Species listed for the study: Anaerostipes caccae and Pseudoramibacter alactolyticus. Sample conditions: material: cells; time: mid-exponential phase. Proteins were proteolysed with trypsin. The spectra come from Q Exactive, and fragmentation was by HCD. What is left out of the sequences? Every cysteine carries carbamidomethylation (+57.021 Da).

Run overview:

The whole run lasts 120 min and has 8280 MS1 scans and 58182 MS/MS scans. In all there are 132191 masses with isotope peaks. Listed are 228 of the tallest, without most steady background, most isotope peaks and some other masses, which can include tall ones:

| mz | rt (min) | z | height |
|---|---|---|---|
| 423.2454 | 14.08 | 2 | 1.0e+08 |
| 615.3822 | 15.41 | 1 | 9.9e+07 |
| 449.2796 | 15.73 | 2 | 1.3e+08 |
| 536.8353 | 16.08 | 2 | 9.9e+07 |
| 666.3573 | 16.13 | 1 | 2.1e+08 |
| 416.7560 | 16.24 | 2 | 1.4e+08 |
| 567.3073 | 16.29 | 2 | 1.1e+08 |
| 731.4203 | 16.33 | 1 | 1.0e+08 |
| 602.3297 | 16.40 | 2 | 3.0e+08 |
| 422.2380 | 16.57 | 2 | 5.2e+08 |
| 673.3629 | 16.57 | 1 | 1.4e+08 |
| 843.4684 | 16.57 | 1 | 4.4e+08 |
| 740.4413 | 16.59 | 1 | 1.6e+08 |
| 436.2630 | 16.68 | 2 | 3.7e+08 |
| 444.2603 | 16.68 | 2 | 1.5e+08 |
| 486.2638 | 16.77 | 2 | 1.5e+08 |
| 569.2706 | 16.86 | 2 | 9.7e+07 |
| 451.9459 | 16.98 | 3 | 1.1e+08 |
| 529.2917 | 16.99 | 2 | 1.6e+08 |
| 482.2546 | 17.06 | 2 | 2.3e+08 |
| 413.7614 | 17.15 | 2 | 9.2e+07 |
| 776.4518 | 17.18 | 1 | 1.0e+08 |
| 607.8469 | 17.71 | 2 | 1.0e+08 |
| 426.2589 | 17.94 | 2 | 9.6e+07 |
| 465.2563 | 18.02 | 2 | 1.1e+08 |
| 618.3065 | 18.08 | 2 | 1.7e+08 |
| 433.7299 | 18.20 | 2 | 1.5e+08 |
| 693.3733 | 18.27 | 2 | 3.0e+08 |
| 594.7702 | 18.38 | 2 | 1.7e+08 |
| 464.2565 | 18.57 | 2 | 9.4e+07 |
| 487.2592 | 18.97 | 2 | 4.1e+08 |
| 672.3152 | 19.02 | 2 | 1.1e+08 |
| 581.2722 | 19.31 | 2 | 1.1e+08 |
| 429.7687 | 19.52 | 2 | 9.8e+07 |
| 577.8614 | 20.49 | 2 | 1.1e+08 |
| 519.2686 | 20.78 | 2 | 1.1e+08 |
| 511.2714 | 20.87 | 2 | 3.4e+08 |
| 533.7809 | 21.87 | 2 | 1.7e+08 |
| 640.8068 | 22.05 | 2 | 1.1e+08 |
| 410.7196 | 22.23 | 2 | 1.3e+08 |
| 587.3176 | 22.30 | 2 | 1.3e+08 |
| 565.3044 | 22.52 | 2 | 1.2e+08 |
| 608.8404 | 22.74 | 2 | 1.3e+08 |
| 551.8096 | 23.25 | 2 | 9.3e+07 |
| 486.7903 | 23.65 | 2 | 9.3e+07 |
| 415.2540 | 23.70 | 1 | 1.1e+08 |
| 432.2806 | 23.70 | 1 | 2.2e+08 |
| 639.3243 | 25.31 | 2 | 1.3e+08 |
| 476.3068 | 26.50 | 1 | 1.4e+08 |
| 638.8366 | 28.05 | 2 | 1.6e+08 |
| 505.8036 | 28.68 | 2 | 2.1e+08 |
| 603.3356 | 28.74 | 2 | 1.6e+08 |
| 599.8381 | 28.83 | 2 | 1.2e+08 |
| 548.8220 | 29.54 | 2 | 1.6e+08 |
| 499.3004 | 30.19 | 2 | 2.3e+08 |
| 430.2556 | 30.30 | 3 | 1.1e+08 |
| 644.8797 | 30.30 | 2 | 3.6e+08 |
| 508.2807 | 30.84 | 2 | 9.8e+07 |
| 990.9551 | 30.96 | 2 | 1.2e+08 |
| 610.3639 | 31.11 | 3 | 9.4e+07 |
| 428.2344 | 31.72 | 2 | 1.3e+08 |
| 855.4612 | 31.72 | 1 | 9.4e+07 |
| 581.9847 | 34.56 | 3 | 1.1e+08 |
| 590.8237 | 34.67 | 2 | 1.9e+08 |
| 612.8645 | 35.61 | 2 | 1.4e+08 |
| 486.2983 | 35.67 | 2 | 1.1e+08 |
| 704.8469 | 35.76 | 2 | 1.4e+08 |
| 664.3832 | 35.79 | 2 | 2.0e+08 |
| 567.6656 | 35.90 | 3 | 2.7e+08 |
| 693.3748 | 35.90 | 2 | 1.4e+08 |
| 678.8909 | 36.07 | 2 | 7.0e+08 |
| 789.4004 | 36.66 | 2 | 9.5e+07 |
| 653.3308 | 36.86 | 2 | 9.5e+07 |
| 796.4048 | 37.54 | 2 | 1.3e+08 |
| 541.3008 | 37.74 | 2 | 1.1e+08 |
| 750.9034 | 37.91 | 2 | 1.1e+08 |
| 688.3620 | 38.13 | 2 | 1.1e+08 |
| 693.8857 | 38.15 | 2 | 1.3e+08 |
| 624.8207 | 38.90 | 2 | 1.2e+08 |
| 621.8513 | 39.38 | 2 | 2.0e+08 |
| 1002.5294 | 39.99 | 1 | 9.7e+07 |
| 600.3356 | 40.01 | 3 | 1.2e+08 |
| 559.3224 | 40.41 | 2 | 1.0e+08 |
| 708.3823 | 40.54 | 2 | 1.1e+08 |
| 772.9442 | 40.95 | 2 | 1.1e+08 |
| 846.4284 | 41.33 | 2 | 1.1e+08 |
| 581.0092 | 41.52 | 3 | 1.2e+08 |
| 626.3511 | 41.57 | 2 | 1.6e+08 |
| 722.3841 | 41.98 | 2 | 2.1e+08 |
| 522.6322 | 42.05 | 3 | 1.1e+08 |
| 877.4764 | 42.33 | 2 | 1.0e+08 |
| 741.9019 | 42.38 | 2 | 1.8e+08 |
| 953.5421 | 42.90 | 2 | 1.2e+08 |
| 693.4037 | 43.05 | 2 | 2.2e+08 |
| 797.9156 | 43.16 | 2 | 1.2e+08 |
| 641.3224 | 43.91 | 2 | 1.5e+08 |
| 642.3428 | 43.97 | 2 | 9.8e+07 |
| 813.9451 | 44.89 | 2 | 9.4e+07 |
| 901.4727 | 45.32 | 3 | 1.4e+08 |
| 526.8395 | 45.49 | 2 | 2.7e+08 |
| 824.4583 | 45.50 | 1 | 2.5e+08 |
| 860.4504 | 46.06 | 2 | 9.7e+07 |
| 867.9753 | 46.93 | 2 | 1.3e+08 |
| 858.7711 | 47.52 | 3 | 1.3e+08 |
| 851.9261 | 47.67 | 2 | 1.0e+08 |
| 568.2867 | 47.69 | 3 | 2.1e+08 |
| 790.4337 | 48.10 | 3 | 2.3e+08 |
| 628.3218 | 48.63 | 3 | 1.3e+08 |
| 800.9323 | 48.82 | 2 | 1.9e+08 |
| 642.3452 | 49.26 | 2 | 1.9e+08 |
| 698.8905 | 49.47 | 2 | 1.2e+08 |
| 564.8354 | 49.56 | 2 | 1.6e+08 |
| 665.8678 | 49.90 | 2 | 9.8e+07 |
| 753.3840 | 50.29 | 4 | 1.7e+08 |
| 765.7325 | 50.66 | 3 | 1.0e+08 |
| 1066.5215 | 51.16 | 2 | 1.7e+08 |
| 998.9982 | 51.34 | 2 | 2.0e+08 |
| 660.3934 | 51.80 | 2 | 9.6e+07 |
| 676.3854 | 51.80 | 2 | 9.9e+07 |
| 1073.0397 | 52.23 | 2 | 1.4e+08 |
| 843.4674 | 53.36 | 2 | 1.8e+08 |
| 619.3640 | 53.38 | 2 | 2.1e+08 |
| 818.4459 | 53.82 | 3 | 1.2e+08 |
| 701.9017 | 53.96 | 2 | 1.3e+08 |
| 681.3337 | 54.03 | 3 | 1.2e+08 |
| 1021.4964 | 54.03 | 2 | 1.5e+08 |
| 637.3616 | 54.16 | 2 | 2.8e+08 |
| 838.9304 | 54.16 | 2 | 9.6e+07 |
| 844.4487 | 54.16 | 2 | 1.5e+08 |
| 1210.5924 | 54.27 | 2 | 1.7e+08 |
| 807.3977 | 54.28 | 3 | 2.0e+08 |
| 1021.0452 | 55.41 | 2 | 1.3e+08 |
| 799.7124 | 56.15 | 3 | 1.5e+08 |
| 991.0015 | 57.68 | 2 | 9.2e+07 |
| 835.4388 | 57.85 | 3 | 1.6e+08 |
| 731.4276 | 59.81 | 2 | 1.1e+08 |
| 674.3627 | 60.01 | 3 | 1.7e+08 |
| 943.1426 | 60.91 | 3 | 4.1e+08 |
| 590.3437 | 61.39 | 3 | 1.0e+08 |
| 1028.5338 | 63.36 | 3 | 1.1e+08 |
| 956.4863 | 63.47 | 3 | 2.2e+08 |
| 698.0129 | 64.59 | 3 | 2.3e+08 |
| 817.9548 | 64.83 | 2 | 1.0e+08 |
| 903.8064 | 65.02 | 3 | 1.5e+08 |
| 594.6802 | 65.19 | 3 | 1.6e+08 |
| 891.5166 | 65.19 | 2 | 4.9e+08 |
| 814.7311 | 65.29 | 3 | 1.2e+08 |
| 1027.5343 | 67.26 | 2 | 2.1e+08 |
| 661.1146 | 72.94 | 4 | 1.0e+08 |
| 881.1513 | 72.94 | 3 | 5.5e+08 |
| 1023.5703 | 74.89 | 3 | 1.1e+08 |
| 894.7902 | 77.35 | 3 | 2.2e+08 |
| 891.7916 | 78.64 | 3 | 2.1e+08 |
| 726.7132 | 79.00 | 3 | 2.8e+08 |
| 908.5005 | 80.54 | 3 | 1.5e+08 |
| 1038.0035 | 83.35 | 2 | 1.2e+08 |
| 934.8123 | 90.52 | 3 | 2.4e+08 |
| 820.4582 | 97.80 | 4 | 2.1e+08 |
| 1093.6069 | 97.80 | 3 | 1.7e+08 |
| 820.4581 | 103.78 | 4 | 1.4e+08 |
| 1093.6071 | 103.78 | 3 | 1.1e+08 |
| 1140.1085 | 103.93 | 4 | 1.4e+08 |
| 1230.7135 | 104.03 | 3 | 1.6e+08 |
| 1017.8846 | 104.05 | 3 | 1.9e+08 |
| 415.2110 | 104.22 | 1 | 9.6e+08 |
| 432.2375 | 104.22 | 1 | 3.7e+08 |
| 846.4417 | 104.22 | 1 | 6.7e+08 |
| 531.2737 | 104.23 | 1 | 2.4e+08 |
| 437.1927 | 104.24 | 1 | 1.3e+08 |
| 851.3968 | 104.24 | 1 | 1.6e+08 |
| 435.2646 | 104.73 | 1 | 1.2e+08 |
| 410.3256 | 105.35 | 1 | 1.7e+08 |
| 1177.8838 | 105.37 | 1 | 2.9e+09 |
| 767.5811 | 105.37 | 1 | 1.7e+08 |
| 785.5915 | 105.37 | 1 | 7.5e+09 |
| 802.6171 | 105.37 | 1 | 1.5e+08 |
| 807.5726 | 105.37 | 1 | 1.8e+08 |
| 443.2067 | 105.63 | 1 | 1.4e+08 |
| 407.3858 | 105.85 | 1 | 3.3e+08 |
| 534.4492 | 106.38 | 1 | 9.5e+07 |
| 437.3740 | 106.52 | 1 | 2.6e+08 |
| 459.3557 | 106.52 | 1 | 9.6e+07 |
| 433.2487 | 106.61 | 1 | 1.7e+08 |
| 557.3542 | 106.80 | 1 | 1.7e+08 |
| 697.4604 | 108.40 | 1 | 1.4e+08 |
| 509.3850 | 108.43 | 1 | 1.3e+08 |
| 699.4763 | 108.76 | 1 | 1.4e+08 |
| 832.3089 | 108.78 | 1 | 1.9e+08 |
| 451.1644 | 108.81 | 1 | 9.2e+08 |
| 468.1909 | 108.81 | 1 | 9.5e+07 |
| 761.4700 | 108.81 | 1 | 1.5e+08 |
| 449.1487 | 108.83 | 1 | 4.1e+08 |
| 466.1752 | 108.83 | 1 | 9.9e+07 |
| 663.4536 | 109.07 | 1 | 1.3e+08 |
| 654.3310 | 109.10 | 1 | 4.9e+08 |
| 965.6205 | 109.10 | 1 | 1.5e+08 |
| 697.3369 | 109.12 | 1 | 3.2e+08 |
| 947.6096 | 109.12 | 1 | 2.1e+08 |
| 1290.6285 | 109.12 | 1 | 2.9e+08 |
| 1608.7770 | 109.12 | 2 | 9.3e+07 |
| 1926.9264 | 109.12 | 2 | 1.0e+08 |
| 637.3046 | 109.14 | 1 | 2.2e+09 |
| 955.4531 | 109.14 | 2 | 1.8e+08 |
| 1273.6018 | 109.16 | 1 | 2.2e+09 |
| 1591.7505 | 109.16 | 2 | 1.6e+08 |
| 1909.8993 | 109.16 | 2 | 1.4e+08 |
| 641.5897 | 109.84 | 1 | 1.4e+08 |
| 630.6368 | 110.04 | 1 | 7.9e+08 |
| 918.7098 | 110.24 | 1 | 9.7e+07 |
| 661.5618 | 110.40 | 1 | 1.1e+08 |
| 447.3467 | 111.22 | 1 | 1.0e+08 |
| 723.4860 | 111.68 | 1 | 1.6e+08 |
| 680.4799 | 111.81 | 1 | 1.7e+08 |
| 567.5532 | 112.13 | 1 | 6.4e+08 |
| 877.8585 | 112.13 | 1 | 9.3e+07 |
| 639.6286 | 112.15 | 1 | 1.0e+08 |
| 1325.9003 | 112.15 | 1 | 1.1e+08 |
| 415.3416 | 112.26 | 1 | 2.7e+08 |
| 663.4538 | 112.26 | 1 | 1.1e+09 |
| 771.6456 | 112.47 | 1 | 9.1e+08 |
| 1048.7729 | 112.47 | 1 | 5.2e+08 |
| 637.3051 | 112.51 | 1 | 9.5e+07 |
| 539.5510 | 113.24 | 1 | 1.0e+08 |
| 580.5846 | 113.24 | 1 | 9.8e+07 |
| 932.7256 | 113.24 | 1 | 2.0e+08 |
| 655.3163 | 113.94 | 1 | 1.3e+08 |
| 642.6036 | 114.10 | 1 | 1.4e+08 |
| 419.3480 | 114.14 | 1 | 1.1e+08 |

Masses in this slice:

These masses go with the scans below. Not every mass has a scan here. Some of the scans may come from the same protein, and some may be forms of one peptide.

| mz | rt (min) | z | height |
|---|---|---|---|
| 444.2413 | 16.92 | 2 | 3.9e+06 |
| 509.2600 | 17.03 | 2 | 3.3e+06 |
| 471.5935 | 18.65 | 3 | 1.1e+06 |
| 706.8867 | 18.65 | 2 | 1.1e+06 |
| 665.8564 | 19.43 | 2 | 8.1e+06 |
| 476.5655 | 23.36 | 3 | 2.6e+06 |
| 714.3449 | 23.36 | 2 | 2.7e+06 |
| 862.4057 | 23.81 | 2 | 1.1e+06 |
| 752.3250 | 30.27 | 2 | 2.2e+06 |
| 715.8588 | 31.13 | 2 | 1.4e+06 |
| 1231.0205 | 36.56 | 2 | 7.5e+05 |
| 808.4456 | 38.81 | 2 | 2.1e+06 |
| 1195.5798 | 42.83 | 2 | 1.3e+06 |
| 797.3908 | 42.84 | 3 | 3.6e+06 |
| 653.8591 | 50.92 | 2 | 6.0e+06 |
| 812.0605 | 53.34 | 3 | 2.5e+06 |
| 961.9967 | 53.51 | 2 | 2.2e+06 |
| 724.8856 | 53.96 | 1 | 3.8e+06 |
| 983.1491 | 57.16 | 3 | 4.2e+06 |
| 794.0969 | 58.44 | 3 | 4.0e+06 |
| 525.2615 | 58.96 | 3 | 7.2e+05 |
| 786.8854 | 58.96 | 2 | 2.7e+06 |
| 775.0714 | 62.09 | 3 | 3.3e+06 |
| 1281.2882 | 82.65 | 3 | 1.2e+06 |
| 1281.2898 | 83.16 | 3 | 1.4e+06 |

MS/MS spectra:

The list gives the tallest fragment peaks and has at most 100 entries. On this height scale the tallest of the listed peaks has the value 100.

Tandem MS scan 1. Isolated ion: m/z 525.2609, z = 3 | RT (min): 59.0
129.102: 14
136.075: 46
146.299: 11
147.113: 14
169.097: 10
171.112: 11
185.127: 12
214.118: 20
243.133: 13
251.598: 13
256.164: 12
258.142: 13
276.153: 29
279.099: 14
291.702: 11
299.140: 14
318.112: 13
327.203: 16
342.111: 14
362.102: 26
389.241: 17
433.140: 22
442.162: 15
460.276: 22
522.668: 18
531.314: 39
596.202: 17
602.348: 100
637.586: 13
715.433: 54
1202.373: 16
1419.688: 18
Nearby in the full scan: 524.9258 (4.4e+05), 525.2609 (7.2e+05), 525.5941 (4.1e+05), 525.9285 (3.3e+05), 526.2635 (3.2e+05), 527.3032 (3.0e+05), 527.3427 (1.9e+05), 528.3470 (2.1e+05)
Explained peaks: {"147.113": "y1", "276.153": "y2", "389.241": "y3", "460.276": "y4", "531.314": "y5", "602.348": "y6", "715.433": "y7", "442.162": "b3", "129.102": "y1-H2O", "258.142": "y2-H2O", "299.140": "a2", "171.112": "AV internal", "185.127": "IA internal", "214.118": "AAA internal", "243.133": "LE internal", "256.164": "IAA internal", "279.099": "YD internal", "318.112": "MDA internal", "327.203": "IAAA internal", "362.102": "DMD internal", "433.140": "DMDA internal", "136.075": "immonium Y"}
Proposed peptides: {"YYDMDAVIAAALEK via the M+1 peak": "high, 99%"}
From: UDP-galactopyranose mutase (glf, E6MFA2)

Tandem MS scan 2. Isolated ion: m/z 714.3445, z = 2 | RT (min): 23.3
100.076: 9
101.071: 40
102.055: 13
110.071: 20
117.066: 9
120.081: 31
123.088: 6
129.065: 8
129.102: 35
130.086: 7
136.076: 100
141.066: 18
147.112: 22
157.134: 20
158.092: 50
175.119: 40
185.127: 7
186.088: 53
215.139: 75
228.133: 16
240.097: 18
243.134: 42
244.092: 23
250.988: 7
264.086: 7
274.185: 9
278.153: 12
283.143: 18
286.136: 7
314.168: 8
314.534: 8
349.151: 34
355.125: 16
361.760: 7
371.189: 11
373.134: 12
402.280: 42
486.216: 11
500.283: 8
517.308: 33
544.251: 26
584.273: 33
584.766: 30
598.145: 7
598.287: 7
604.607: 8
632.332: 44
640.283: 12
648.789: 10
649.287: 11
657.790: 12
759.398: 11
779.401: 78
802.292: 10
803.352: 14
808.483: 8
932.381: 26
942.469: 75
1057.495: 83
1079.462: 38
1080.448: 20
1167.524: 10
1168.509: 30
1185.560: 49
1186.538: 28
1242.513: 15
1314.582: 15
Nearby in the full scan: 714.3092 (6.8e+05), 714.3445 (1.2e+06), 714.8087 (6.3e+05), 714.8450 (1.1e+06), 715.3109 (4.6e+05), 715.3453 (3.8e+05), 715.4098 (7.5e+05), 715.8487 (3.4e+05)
Explained peaks: {"175.119": "y1", "274.185": "y2", "402.280": "y3", "517.308": "y4", "632.332": "y5", "779.401": "y6", "942.469": "y7", "1057.495": "y8", "1185.560": "y9", "1314.582": "y10", "657.790": "y10^2", "243.134": "b2", "371.189": "b3", "486.216": "b4", "649.287": "b5", "158.092": "y1-NH3", "500.283": "y4-NH3", "1167.524": "y9-H2O", "1168.509": "y9-NH3", "584.273": "y9-H2O^2", "584.766": "y9-NH3^2", "648.789": "y10-H2O^2", "215.139": "a2", "244.092": "QD internal", "355.125": "EQD-H2O internal", "373.134": "EQD internal", "101.071": "immonium Q", "102.055": "immonium E", "120.081": "immonium F", "136.076": "immonium Y"}
Proposed peptides: {"LEQDYFDDKVR": "high, 99%"}
From: UDP-galactopyranose mutase (glf, E6MFA2)
Probably co-isolated: NAYFECVHEMK [z=2] - y1 147.112, b2 186.088, y2 278.153, b3 349.151, y4 544.251, y6 803.352, y8 1079.462

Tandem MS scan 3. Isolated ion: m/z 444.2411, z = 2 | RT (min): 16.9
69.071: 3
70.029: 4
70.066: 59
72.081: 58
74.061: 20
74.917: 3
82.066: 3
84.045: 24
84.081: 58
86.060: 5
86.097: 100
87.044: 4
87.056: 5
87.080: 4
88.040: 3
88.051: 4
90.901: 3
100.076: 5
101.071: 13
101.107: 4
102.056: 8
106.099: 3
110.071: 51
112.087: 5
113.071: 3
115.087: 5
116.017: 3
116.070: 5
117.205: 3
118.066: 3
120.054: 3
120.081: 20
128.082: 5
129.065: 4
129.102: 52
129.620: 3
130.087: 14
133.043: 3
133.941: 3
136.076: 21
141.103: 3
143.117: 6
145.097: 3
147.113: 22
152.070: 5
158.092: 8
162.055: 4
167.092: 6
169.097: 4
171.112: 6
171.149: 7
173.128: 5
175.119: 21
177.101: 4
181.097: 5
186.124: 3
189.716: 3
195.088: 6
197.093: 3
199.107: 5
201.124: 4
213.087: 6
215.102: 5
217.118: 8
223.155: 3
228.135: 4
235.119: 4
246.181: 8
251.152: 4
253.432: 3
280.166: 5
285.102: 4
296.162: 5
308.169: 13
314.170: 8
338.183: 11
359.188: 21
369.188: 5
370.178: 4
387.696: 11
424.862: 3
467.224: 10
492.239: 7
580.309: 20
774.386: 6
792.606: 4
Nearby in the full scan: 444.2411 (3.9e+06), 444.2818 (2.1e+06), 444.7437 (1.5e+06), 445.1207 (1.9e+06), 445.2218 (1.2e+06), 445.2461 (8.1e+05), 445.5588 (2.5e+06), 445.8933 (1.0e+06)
Explained peaks: {"175.119": "y1", "338.183": "y2", "467.224": "y3", "580.309": "y4", "359.188": "y5^2", "774.386": "y6", "387.696": "y6^2", "171.112": "b2", "308.169": "b3", "158.092": "y1-NH3", "143.117": "a2", "84.045": "immonium E-H2O", "86.097": "immonium L/I", "102.056": "immonium E", "110.071": "immonium H", "112.087": "immonium R-NH3", "136.076": "immonium Y"}
Proposed peptides: {"LGHLEYR": "fairly high, 85%"}
From: UDP-galactopyranose mutase (glf, E6MFA2)

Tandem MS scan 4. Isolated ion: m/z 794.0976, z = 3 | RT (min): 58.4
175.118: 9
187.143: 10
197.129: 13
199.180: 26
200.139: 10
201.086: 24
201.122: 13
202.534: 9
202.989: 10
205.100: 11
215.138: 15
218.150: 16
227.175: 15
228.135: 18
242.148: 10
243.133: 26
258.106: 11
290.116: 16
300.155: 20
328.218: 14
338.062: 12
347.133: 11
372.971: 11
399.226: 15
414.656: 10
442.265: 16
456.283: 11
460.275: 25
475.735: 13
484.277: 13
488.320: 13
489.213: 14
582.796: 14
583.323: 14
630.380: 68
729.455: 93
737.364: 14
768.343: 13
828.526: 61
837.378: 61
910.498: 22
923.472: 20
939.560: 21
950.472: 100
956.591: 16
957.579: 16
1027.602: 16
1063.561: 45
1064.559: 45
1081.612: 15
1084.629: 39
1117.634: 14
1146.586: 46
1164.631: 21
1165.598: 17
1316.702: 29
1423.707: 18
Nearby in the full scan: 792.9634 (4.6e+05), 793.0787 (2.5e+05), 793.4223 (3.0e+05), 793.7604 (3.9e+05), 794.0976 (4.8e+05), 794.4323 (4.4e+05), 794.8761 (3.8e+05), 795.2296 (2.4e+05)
Explained peaks: {"218.150": "y2", "460.275": "y4", "630.380": "y6", "729.455": "y7", "828.526": "y8", "956.591": "y9", "1027.602": "y10", "1084.629": "y11", "1316.702": "y13", "201.086": "b2", "837.378": "b8", "950.472": "b9", "475.735": "b9^2", "1063.561": "b10", "582.796": "b11^2", "1423.707": "b14", "200.139": "y2-H2O", "201.122": "y2-NH3", "442.265": "y4-H2O", "939.560": "y9-NH3", "1146.586": "b11-H2O", "187.143": "IT-CO internal", "197.129": "IT-H2O internal", "199.180": "II-CO internal", "215.138": "IT internal", "227.175": "II internal", "228.135": "NI internal", "243.133": "EL internal", "290.116": "TMG internal", "300.155": "GIE internal", "1064.559": "b10 iso1"}
Proposed peptides: {"AELSNHANIITMGAQVVGIELAK via the M+1 peak": "high, 99%"}
From: Sugar-phosphate isomerase, RpiB/LacA/LacB family (HMP0721_1692, E6MHY7)

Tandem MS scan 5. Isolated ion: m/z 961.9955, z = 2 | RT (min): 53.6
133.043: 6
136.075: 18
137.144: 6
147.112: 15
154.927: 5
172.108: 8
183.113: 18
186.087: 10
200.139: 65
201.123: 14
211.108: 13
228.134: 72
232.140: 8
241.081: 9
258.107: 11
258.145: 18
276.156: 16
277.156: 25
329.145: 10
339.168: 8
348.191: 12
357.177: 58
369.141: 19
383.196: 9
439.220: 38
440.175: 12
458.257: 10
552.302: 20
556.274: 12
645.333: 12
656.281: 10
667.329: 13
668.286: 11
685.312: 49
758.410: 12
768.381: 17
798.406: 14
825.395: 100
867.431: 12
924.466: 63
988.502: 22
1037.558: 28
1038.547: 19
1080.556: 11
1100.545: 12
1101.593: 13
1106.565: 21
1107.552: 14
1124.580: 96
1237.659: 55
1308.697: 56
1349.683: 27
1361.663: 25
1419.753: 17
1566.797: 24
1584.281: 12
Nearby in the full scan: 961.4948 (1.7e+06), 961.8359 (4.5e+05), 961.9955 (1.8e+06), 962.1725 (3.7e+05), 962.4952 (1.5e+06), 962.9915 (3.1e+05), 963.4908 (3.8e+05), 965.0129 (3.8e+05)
Explained peaks: {"147.112": "y1", "276.156": "y2", "439.220": "y3", "552.302": "y4", "667.329": "y5", "768.381": "y6", "825.395": "y7", "924.466": "y8", "1037.558": "y9", "1124.580": "y10", "1237.659": "y11", "1308.697": "y12", "228.134": "b2", "357.177": "b3", "685.312": "b6", "798.406": "b7", "258.145": "y2-H2O", "1106.565": "y10-H2O", "1107.552": "y10-NH3", "1419.753": "y13-NH3", "211.108": "b2-NH3", "339.168": "b3-H2O", "668.286": "b6-NH3", "867.431": "b8-H2O", "1080.556": "b10-NH3", "200.139": "a2", "183.113": "IS-H2O internal", "201.123": "IS internal", "258.107": "EQ internal", "277.156": "IY internal", "329.145": "EQA internal", "136.075": "immonium Y"}
Proposed peptides: {"NLEEQAISLVGTDIYEK via the M+1 peak": "high, 99%"}
From: UDP-galactopyranose mutase (glf, E6MFA2)

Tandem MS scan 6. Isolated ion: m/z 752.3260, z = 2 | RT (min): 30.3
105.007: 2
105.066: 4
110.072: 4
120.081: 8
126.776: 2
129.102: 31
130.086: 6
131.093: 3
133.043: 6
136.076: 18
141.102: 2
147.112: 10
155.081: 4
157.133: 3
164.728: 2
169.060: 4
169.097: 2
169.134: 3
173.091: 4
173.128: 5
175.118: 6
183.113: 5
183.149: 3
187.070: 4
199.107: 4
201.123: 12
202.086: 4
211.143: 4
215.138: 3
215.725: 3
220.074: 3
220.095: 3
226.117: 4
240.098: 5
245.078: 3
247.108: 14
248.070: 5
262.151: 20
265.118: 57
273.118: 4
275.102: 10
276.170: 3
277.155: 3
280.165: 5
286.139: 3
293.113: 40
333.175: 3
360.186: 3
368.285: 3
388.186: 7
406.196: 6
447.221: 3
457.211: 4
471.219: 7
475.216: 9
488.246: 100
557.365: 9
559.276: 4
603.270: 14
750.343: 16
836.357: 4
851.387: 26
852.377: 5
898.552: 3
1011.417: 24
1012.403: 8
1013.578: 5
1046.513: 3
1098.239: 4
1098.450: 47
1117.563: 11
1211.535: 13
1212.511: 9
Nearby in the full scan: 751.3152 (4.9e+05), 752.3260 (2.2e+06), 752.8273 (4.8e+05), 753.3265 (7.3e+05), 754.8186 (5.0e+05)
Explained peaks: {"175.118": "y1", "262.151": "y2", "488.246": "y4", "603.270": "y5", "750.343": "y6", "851.387": "y7", "1011.417": "y8", "1098.450": "y9", "1211.535": "y10", "293.113": "b2", "406.196": "b3", "471.219": "y4-NH3", "275.102": "b2-H2O", "388.186": "b3-H2O", "475.216": "b4-H2O", "265.118": "a2", "173.128": "LS-CO internal", "183.113": "LS-H2O internal", "201.123": "LS internal", "220.074": "SC-CO internal", "248.070": "SC internal", "277.155": "YL internal", "120.081": "immonium F", "133.043": "immonium C(cam)", "136.076": "immonium Y"}
Proposed peptides: {"EYLSCTFDPESR": "high, 99%"}
From: Sugar-phosphate isomerase, RpiB/LacA/LacB family (HMP0721_1692, E6MHY7)

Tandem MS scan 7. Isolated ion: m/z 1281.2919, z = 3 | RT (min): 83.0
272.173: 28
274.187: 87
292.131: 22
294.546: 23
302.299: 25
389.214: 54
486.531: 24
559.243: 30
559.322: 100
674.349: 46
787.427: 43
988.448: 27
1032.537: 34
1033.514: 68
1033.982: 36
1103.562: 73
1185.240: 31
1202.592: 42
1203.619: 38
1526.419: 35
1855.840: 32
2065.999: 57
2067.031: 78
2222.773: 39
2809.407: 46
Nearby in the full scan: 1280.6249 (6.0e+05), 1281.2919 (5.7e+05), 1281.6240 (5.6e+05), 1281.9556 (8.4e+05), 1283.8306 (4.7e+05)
Explained peaks: {"274.187": "y2", "389.214": "y3", "559.322": "y5", "674.349": "y6", "787.427": "y7", "1103.562": "y10", "1855.840": "y17", "2065.999": "y19", "1033.514": "y19^2", "292.131": "YQ internal"}
Proposed peptides: {"LTFDNNYFNALYQGIPIGGYTQM[+15.9949]VANMLDGIDVR via the M+2 peak": "low, 50%"}
From: UDP-galactopyranose mutase (glf, E6MFA2), if the peptide is right

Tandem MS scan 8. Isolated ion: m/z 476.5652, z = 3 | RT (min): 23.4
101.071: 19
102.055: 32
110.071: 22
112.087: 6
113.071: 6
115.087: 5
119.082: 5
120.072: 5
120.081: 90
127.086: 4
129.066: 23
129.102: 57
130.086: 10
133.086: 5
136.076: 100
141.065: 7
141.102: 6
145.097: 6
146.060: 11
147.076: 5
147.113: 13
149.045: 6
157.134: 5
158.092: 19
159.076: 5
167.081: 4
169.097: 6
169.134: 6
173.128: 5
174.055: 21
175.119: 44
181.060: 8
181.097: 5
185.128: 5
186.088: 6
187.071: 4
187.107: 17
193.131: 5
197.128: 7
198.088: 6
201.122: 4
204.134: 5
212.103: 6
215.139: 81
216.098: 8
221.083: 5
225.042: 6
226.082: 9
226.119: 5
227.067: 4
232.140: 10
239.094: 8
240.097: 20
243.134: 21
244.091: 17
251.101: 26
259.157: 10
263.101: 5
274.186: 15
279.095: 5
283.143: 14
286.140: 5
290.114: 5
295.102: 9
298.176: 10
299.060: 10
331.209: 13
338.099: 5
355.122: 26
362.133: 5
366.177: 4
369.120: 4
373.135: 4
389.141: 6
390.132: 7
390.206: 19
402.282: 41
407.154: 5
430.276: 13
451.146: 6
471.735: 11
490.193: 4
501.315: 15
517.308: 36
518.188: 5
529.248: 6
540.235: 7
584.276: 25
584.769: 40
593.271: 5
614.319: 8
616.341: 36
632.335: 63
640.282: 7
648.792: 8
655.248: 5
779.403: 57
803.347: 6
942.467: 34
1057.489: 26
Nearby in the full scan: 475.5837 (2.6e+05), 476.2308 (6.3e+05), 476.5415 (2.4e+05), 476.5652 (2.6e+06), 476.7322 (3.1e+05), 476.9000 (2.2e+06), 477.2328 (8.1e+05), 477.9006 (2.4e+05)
The same neutral mass as scan 2, at another charge and at about the same time. Shared peaks include scan 2's y1, y2, y3, y4, y5, y6, y7 and y8.
Explained peaks: {"175.119": "y1", "274.186": "y2", "402.282": "y3", "517.308": "y4", "259.157": "y4^2", "632.335": "y5", "779.403": "y6", "390.206": "y6^2", "942.467": "y7", "471.735": "y7^2", "1057.489": "y8", "529.248": "y8^2", "593.271": "y9^2", "243.134": "b2", "158.092": "y1-NH3", "193.131": "y3-NH3^2", "614.319": "y5-H2O", "584.276": "y9-H2O^2", "584.769": "y9-NH3^2", "648.792": "y10-H2O^2", "215.139": "a2", "216.098": "QD-CO internal", "244.091": "QD internal", "251.101": "DY-CO internal", "263.101": "FD internal", "279.095": "DY internal", "355.122": "EQD-H2O internal", "373.135": "EQD internal", "407.154": "QDY internal", "101.071": "immonium Q", "102.055": "immonium E", "112.087": "immonium R-NH3", "120.081": "immonium F", "136.076": "immonium Y"}
Proposed peptides: {"LEQDYFDDKVR": "high, 99%"}
From: UDP-galactopyranose mutase (glf, E6MFA2)

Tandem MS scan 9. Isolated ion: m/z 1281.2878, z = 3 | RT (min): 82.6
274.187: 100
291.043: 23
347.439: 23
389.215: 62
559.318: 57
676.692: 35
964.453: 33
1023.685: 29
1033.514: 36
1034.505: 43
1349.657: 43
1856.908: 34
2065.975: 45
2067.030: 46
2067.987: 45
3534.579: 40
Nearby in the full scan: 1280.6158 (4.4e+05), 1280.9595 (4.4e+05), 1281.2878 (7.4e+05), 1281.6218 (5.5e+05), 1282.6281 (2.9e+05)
Explained peaks: {"274.187": "y2", "389.215": "y3", "559.318": "y5", "1349.657": "y12", "2065.975": "y19", "1033.514": "y19^2"}
Proposed peptides: {"LTFDNNYFNALYQGIPIGGYTQMVANM[+15.9949]LDGIDVR via the M+2 peak": "low, 40%", "LTFDNNYFNALYQGIPIGGYTQM[+15.9949]VANMLDGIDVR via the M+2 peak": "very low, 15%"}
Localization is not certain.
From: UDP-galactopyranose mutase (glf, E6MFA2), if the peptide is right

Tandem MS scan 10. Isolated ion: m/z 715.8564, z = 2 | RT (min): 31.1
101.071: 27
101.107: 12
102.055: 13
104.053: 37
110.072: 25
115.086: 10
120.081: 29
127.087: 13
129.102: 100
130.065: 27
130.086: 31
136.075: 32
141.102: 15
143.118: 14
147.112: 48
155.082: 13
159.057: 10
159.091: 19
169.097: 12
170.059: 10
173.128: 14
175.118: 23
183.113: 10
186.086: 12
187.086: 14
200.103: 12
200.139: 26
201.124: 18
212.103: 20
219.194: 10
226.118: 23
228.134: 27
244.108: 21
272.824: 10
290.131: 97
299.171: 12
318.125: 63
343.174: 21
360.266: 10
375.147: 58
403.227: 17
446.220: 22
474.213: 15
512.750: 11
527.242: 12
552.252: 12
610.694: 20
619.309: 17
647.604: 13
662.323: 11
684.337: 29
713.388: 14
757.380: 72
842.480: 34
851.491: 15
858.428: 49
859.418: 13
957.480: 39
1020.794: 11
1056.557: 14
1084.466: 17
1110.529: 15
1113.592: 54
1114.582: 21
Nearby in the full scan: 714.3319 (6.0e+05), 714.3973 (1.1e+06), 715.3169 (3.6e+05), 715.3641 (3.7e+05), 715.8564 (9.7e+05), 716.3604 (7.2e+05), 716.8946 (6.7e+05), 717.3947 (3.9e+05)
Explained peaks: {"147.112": "y1", "403.227": "y4", "757.380": "y7", "858.428": "y8", "1056.557": "y10", "1113.592": "y11", "318.125": "b2", "375.147": "b3", "474.213": "b4", "129.102": "y1-H2O", "130.086": "y1-NH3", "290.131": "a2", "446.220": "a4", "343.174": "WGV internal", "101.071": "immonium Q", "101.107": "immonium K", "102.055": "immonium E", "104.053": "immonium M", "159.091": "immonium W"}
Proposed peptides: {"MWGVVTPQEAANK": "fairly high, 90%"}
From: UDP-galactopyranose mutase (glf, E6MFA2)

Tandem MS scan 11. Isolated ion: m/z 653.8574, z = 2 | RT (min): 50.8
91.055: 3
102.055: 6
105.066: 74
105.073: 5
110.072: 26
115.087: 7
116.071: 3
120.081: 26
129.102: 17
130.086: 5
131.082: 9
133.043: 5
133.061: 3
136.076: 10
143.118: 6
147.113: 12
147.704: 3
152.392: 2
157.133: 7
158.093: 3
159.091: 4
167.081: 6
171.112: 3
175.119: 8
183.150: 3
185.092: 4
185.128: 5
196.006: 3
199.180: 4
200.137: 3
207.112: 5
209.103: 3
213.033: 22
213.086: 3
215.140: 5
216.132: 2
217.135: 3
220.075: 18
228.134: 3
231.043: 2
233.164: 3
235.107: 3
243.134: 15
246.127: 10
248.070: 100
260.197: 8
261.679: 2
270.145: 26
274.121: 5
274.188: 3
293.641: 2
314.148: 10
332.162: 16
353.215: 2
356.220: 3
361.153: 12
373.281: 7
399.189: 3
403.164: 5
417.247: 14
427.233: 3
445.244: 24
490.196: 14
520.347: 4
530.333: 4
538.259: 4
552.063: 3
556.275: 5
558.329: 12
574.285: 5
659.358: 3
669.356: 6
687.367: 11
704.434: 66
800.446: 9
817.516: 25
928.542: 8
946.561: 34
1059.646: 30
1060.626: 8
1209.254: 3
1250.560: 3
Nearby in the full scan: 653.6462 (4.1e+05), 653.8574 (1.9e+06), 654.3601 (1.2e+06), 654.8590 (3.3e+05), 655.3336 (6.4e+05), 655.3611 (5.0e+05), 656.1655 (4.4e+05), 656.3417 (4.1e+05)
Explained peaks: {"147.113": "y1", "260.197": "y2", "373.281": "y3", "520.347": "y4", "704.434": "y6", "817.516": "y7", "946.561": "y8", "1059.646": "y9", "248.070": "b2", "361.153": "b3", "490.196": "b4", "129.102": "y1-H2O", "130.086": "y1-NH3", "928.542": "y8-H2O", "220.075": "a2", "167.081": "PS-H2O internal", "185.092": "PS internal", "207.112": "SF-CO internal", "215.140": "IE-CO internal", "235.107": "SF internal", "243.134": "IE internal", "246.127": "CI-CO internal", "274.121": "CI internal", "314.148": "PSF-H2O internal", "332.162": "PSF internal", "356.220": "IEL internal", "403.164": "CIE internal", "445.244": "LPSF internal", "558.329": "PSFII internal", "102.055": "immonium E", "120.081": "immonium F", "133.043": "immonium C(cam)"}
Proposed peptides: {"SCIELPSFIIK": "high, 99%"}
From: UDP-galactopyranose mutase (glf, E6MFA2)

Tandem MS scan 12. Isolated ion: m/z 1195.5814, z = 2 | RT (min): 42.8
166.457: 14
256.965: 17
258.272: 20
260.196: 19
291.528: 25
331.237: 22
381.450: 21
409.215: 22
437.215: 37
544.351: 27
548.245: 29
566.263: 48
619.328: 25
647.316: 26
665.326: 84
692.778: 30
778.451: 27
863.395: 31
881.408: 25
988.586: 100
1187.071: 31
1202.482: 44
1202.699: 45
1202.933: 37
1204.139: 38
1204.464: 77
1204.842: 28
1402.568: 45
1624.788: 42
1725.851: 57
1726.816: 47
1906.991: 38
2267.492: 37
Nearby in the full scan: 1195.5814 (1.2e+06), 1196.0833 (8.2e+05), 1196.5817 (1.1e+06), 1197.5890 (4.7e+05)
Explained peaks: {"260.196": "y2", "331.237": "y3", "544.351": "y5", "778.451": "y7", "988.586": "y9", "1624.788": "y15", "1725.851": "y16", "437.215": "b4", "566.263": "b5", "665.326": "b6", "881.408": "b8", "1402.568": "b13", "548.245": "b5-H2O", "647.316": "b6-H2O", "863.395": "b8-H2O", "692.778": "b13-H2O^2", "1187.071": "precursor-NH3^2"}
Proposed peptides: {"ELGHEVTDFGSDDPIYANVAIK": "fairly high, 90%"}
From: Sugar-phosphate isomerase, RpiB/LacA/LacB family (HMP0721_1692, E6MHY7)

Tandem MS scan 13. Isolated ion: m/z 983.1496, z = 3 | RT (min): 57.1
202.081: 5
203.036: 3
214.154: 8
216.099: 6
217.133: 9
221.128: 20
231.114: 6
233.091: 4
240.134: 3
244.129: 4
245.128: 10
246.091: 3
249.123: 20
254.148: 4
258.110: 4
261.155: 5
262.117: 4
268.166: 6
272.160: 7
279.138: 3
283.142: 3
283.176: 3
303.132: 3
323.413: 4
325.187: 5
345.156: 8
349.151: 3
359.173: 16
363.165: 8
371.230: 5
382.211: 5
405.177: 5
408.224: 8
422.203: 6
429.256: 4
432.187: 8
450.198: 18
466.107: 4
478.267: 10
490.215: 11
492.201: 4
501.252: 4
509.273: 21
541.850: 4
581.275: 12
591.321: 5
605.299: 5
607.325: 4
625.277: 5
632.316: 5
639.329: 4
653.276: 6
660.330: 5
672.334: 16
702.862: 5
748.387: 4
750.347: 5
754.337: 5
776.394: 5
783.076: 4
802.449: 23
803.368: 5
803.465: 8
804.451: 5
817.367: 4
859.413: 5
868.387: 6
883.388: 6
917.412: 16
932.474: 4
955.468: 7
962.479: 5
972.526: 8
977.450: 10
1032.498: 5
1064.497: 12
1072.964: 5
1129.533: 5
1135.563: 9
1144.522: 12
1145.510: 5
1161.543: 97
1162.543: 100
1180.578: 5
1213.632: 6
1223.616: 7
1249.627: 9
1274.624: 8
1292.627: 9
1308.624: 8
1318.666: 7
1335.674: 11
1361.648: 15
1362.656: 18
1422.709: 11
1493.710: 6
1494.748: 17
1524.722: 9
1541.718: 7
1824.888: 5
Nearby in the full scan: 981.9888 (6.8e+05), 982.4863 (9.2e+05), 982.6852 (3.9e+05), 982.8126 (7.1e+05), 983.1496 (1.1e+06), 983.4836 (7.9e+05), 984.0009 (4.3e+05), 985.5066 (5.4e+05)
Explained peaks: {"261.155": "y2", "408.224": "y3", "509.273": "y4", "672.334": "y5", "803.368": "y6", "917.412": "y7", "1064.497": "y8", "1161.543": "y9", "581.275": "y9^2", "1274.624": "y10", "1361.648": "y11", "1524.722": "y12", "249.123": "b2", "363.165": "b3", "450.198": "b4", "1308.624": "b12", "244.129": "y2-NH3", "1144.522": "y9-NH3", "231.114": "b2-H2O", "345.156": "b3-H2O", "432.187": "b4-H2O", "977.450": "b9-NH3", "1162.543": "b11-NH3", "932.474": "b17-H2O^2", "221.128": "a2", "422.203": "a4", "202.081": "NS internal", "216.099": "TN internal", "217.133": "PF-CO internal", "245.128": "PF internal", "246.091": "NM internal", "262.117": "FN internal", "268.166": "PVA internal", "303.132": "TNS internal", "349.151": "ANY internal", "359.173": "PFN internal", "382.211": "PVAN internal", "490.215": "PFNM internal", "653.276": "PFNMY internal", "1362.656": "y11 iso1"}
Proposed peptides: {"FTNSPVANYKGELYSLPFNMYTFNK via the M+2 peak": "fairly high, 95%"}
From: UDP-galactopyranose mutase (glf, E6MFA2)

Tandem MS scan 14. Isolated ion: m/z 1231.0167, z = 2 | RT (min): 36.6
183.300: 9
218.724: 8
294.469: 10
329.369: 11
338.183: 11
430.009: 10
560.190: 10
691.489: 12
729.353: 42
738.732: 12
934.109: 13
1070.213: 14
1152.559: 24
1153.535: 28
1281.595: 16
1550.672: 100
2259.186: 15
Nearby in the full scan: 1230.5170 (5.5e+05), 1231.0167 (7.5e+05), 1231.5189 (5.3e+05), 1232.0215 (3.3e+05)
Explained peaks: {"729.353": "y6", "1281.595": "y10", "1550.672": "y13"}
Proposed peptides: {"EYSSEWQPGDEPYYPVNDER via the M+1 peak": "low, 60%"}
From: UDP-galactopyranose mutase (glf, E6MFA2), if the peptide is right

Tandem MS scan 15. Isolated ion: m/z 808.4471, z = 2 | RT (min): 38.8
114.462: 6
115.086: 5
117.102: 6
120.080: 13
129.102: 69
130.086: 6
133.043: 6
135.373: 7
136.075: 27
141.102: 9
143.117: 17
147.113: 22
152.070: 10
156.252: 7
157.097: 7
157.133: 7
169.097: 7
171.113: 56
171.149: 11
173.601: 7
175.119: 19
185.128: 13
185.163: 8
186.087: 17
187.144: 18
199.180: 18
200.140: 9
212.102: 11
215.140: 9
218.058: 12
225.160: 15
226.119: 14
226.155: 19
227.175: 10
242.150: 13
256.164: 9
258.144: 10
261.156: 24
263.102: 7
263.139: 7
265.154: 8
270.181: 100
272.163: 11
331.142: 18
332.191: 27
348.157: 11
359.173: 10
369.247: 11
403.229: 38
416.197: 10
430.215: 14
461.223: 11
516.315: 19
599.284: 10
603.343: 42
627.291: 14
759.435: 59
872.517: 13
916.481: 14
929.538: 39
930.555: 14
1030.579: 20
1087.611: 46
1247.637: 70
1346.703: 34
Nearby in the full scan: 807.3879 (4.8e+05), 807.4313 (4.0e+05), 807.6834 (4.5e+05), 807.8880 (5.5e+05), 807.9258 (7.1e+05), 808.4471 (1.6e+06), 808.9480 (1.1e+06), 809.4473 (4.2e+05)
Explained peaks: {"147.113": "y1", "261.156": "y2", "332.191": "y3", "403.229": "y4", "516.315": "y5", "603.343": "y6", "759.435": "y8", "872.517": "y9", "929.538": "y10", "1030.579": "y11", "1087.611": "y12", "1247.637": "y13", "1346.703": "y14", "171.113": "b2", "270.181": "b3", "369.247": "b4", "129.102": "y1-H2O", "130.086": "y1-NH3", "143.117": "a2", "157.097": "GV internal", "157.133": "IA-CO internal", "185.128": "IA internal", "186.087": "AN internal", "218.058": "CG internal", "256.164": "IAA internal", "359.173": "VVC internal", "416.197": "VVCG internal", "133.043": "immonium C(cam)"}
Proposed peptides: {"GIVVCGTGIGVSIAANK": "high, 99%"}
From: Sugar-phosphate isomerase, RpiB/LacA/LacB family (HMP0721_1692, E6MHY7)

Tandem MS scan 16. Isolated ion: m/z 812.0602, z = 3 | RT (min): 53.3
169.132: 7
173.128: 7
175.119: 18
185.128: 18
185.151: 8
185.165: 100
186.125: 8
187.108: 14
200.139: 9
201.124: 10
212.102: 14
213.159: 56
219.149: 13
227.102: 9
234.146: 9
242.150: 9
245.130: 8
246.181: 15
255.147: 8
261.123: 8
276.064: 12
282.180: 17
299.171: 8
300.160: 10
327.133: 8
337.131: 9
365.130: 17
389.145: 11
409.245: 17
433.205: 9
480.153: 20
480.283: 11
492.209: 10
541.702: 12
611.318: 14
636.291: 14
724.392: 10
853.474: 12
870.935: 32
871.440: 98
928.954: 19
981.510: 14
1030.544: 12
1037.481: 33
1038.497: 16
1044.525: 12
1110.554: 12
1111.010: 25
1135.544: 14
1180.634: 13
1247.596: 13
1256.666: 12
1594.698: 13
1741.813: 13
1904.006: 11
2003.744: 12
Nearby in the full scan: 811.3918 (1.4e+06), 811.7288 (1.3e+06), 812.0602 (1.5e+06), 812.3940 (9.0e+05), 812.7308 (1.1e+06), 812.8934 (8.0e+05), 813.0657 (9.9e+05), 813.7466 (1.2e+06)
Explained peaks: {"246.181": "y2", "409.245": "y3", "480.283": "y4", "611.318": "y5", "724.392": "y6", "981.510": "y8", "1256.666": "y10", "1741.813": "y15", "871.440": "y15^2", "928.954": "y16^2", "1037.481": "y18^2", "1111.010": "y19^2", "213.159": "b2", "185.165": "a2", "242.150": "QL internal", "245.130": "LM internal", "276.064": "CD internal", "365.130": "FGC internal", "480.153": "FGCD internal"}
Proposed peptides: {"IVFGCDPN[+0.9840]ASDFKEQLMAYVK via the M+1 peak": "medium, 75%", "IVFGCDPNASDFKEQLMAYVK via the M+2 peak": "very low, 15%"}
A deamidated peptide is hard to tell from a heavier isotope of the unmodified one.
From: Sugar-phosphate isomerase, RpiB/LacA/LacB family (HMP0721_1692, E6MHY7)

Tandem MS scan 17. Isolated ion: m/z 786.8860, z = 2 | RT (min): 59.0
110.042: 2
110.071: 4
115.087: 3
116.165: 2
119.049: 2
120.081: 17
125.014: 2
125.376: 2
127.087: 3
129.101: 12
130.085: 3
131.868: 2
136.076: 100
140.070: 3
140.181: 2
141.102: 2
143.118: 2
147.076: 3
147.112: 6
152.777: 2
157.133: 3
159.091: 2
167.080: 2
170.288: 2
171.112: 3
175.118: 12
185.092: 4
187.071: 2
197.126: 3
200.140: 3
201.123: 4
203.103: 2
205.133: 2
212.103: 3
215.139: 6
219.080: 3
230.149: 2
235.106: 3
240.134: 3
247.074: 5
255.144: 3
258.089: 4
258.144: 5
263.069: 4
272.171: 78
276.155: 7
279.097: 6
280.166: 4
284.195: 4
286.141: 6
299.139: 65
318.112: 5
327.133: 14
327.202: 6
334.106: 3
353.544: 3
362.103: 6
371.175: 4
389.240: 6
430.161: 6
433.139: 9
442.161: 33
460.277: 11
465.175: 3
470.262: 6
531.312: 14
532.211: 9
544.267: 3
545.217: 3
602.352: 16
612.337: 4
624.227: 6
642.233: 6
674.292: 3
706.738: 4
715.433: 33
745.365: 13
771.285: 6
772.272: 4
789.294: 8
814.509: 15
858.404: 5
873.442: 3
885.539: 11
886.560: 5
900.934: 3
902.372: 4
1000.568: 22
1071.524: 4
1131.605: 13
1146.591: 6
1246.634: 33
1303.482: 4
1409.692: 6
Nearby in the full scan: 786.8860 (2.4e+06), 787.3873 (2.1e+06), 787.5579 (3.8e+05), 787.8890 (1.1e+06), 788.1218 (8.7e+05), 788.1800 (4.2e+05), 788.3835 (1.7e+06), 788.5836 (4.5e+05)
Explained peaks: {"147.112": "y1", "276.155": "y2", "389.240": "y3", "460.277": "y4", "531.312": "y5", "602.352": "y6", "715.433": "y7", "814.509": "y8", "885.539": "y9", "1000.568": "y10", "1131.605": "y11", "1246.634": "y12", "1409.692": "y13", "327.133": "b2", "442.161": "b3", "129.101": "y1-H2O", "130.085": "y1-NH3", "258.144": "y2-H2O", "299.139": "a2", "143.118": "AV-CO internal", "171.112": "AV internal", "187.071": "DA internal", "219.080": "DM-CO internal", "247.074": "DM internal", "279.097": "YD internal", "284.195": "AVI internal", "286.141": "DAV internal", "318.112": "MDA internal", "327.202": "IAAA internal", "362.103": "DMD internal", "433.139": "DMDA internal", "136.076": "immonium Y"}
Proposed peptides: {"YYDMDAVIAAALEK": "high, 99%"}
From: UDP-galactopyranose mutase (glf, E6MFA2)

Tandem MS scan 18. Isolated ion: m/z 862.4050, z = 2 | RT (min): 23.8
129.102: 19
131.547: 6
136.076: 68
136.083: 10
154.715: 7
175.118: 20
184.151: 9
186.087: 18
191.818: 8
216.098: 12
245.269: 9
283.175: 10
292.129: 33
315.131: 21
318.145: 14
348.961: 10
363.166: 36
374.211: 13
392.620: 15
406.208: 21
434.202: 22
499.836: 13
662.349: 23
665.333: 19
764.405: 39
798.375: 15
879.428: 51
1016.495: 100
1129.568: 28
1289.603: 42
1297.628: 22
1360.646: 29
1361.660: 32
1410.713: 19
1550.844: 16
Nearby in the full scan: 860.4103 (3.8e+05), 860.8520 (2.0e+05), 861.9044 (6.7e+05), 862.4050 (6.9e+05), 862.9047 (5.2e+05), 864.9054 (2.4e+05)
Explained peaks: {"175.118": "y1", "374.211": "y3", "665.333": "y5", "764.405": "y6", "879.428": "y7", "1016.495": "y8", "1129.568": "y9", "1289.603": "y10", "1360.646": "y11", "292.129": "b3", "363.166": "b4", "434.202": "b5", "406.208": "a5", "136.076": "immonium Y", "1361.660": "y11 iso1"}
Proposed peptides: {"GAYAACIHDVYQAQR via the M+1 peak": "high, 99%"}
From: Sugar-phosphate isomerase, RpiB/LacA/LacB family (HMP0721_1692, E6MHY7)

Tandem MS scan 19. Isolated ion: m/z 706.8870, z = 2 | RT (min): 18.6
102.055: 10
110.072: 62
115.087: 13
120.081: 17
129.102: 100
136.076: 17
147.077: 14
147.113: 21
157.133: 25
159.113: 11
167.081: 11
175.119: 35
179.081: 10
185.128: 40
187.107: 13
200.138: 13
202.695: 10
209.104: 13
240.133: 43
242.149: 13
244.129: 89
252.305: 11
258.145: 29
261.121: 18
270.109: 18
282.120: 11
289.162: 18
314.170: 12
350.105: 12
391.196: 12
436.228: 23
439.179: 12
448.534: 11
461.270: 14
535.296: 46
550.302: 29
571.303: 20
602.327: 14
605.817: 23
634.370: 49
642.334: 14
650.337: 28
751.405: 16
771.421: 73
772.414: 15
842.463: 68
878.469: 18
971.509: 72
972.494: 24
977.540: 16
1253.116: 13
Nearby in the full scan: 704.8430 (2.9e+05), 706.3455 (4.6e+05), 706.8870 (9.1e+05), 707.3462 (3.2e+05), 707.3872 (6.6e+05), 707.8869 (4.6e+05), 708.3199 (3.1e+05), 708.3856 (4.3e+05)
Explained peaks: {"175.119": "y1", "289.162": "y3", "436.228": "y4", "535.296": "y5", "634.370": "y6", "771.421": "y7", "842.463": "y8", "971.509": "y9", "550.302": "y10^2", "650.337": "y12^2", "185.128": "b2", "314.170": "b3", "571.303": "b5", "642.334": "b6", "878.469": "b8", "977.540": "b9", "605.817": "y11-H2O^2", "157.133": "a2", "209.104": "AH internal", "240.133": "EK-H2O internal", "258.145": "EK internal", "102.055": "immonium E", "110.072": "immonium H", "120.081": "immonium F"}
Proposed peptides: {"LAEKEAHVVFGGR": "high, 99%"}
From: UDP-galactopyranose mutase (glf, E6MFA2)

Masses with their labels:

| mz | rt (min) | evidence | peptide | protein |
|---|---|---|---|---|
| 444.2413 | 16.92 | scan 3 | LGHLEYR | glf |
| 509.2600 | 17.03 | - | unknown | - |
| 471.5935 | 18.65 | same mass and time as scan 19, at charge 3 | LAEKEAHVVFGGR | glf |
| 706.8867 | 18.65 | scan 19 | LAEKEAHVVFGGR | glf |
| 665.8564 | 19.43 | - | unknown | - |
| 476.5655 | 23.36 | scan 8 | LEQDYFDDKVR | glf |
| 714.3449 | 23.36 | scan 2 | LEQDYFDDKVR | glf |
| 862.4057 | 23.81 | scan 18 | GAYAACIHDVYQAQR via the M+1 peak | Sugar-phosphate isomerase, RpiB/LacA/LacB family (E6MHY7) |
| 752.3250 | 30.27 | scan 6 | EYLSCTFDPESR | Sugar-phosphate isomerase, RpiB/LacA/LacB family (E6MHY7) |
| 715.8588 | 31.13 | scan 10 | MWGVVTPQEAANK | glf |
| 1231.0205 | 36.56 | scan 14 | EYSSEWQPGDEPYYPVNDER via the M+1 peak (uncertain) | glf, if the peptide is right |
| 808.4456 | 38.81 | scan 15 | GIVVCGTGIGVSIAANK | Sugar-phosphate isomerase, RpiB/LacA/LacB family (E6MHY7) |
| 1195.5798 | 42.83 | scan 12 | ELGHEVTDFGSDDPIYANVAIK | Sugar-phosphate isomerase, RpiB/LacA/LacB family (E6MHY7) |
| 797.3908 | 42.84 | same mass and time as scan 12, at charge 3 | ELGHEVTDFGSDDPIYANVAIK | Sugar-phosphate isomerase, RpiB/LacA/LacB family (E6MHY7) |
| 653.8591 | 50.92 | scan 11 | SCIELPSFIIK | glf |
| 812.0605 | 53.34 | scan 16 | IVFGCDPN[+0.9840]ASDFKEQLMAYVK via the M+1 peak (uncertain) | Sugar-phosphate isomerase, RpiB/LacA/LacB family (E6MHY7) |
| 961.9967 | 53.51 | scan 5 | NLEEQAISLVGTDIYEK via the M+1 peak | glf |
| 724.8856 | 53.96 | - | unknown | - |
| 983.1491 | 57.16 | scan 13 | FTNSPVANYKGELYSLPFNMYTFNK via the M+2 peak | glf |
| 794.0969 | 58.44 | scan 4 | AELSNHANIITMGAQVVGIELAK via the M+1 peak | Sugar-phosphate isomerase, RpiB/LacA/LacB family (E6MHY7) |
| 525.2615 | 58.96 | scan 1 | YYDMDAVIAAALEK via the M+1 peak | glf |
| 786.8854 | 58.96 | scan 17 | YYDMDAVIAAALEK | glf |
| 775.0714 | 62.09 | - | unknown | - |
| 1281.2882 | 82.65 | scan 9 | LTFDNNYFNALYQGIPIGGYTQMVANM[+15.9949]LDGIDVR via the M+2 peak (only a guess) | glf, if the peptide is right |
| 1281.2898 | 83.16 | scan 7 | LTFDNNYFNALYQGIPIGGYTQM[+15.9949]VANMLDGIDVR via the M+2 peak (uncertain) | glf, if the peptide is right |

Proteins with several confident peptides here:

- Scans 1, 2, 3, 5, 8, 10, 11, 13, 17 and 19: 8 peptides of UDP-galactopyranose mutase (glf, E6MFA2). These scans cover residues 79-116, 131-147, 160-170, 210-220, 242-248, 331-343 and 349-362 of its 368 residues. Scans 7, 9 and 14 may belong here too.
- Scans 4, 6, 12, 15, 16 and 18: 6 peptides of Sugar-phosphate isomerase, RpiB/LacA/LacB family (HMP0721_1692, E6MHY7). These scans cover residues 3-45, 58-74, 77-114 and 119-130 of its 146 residues.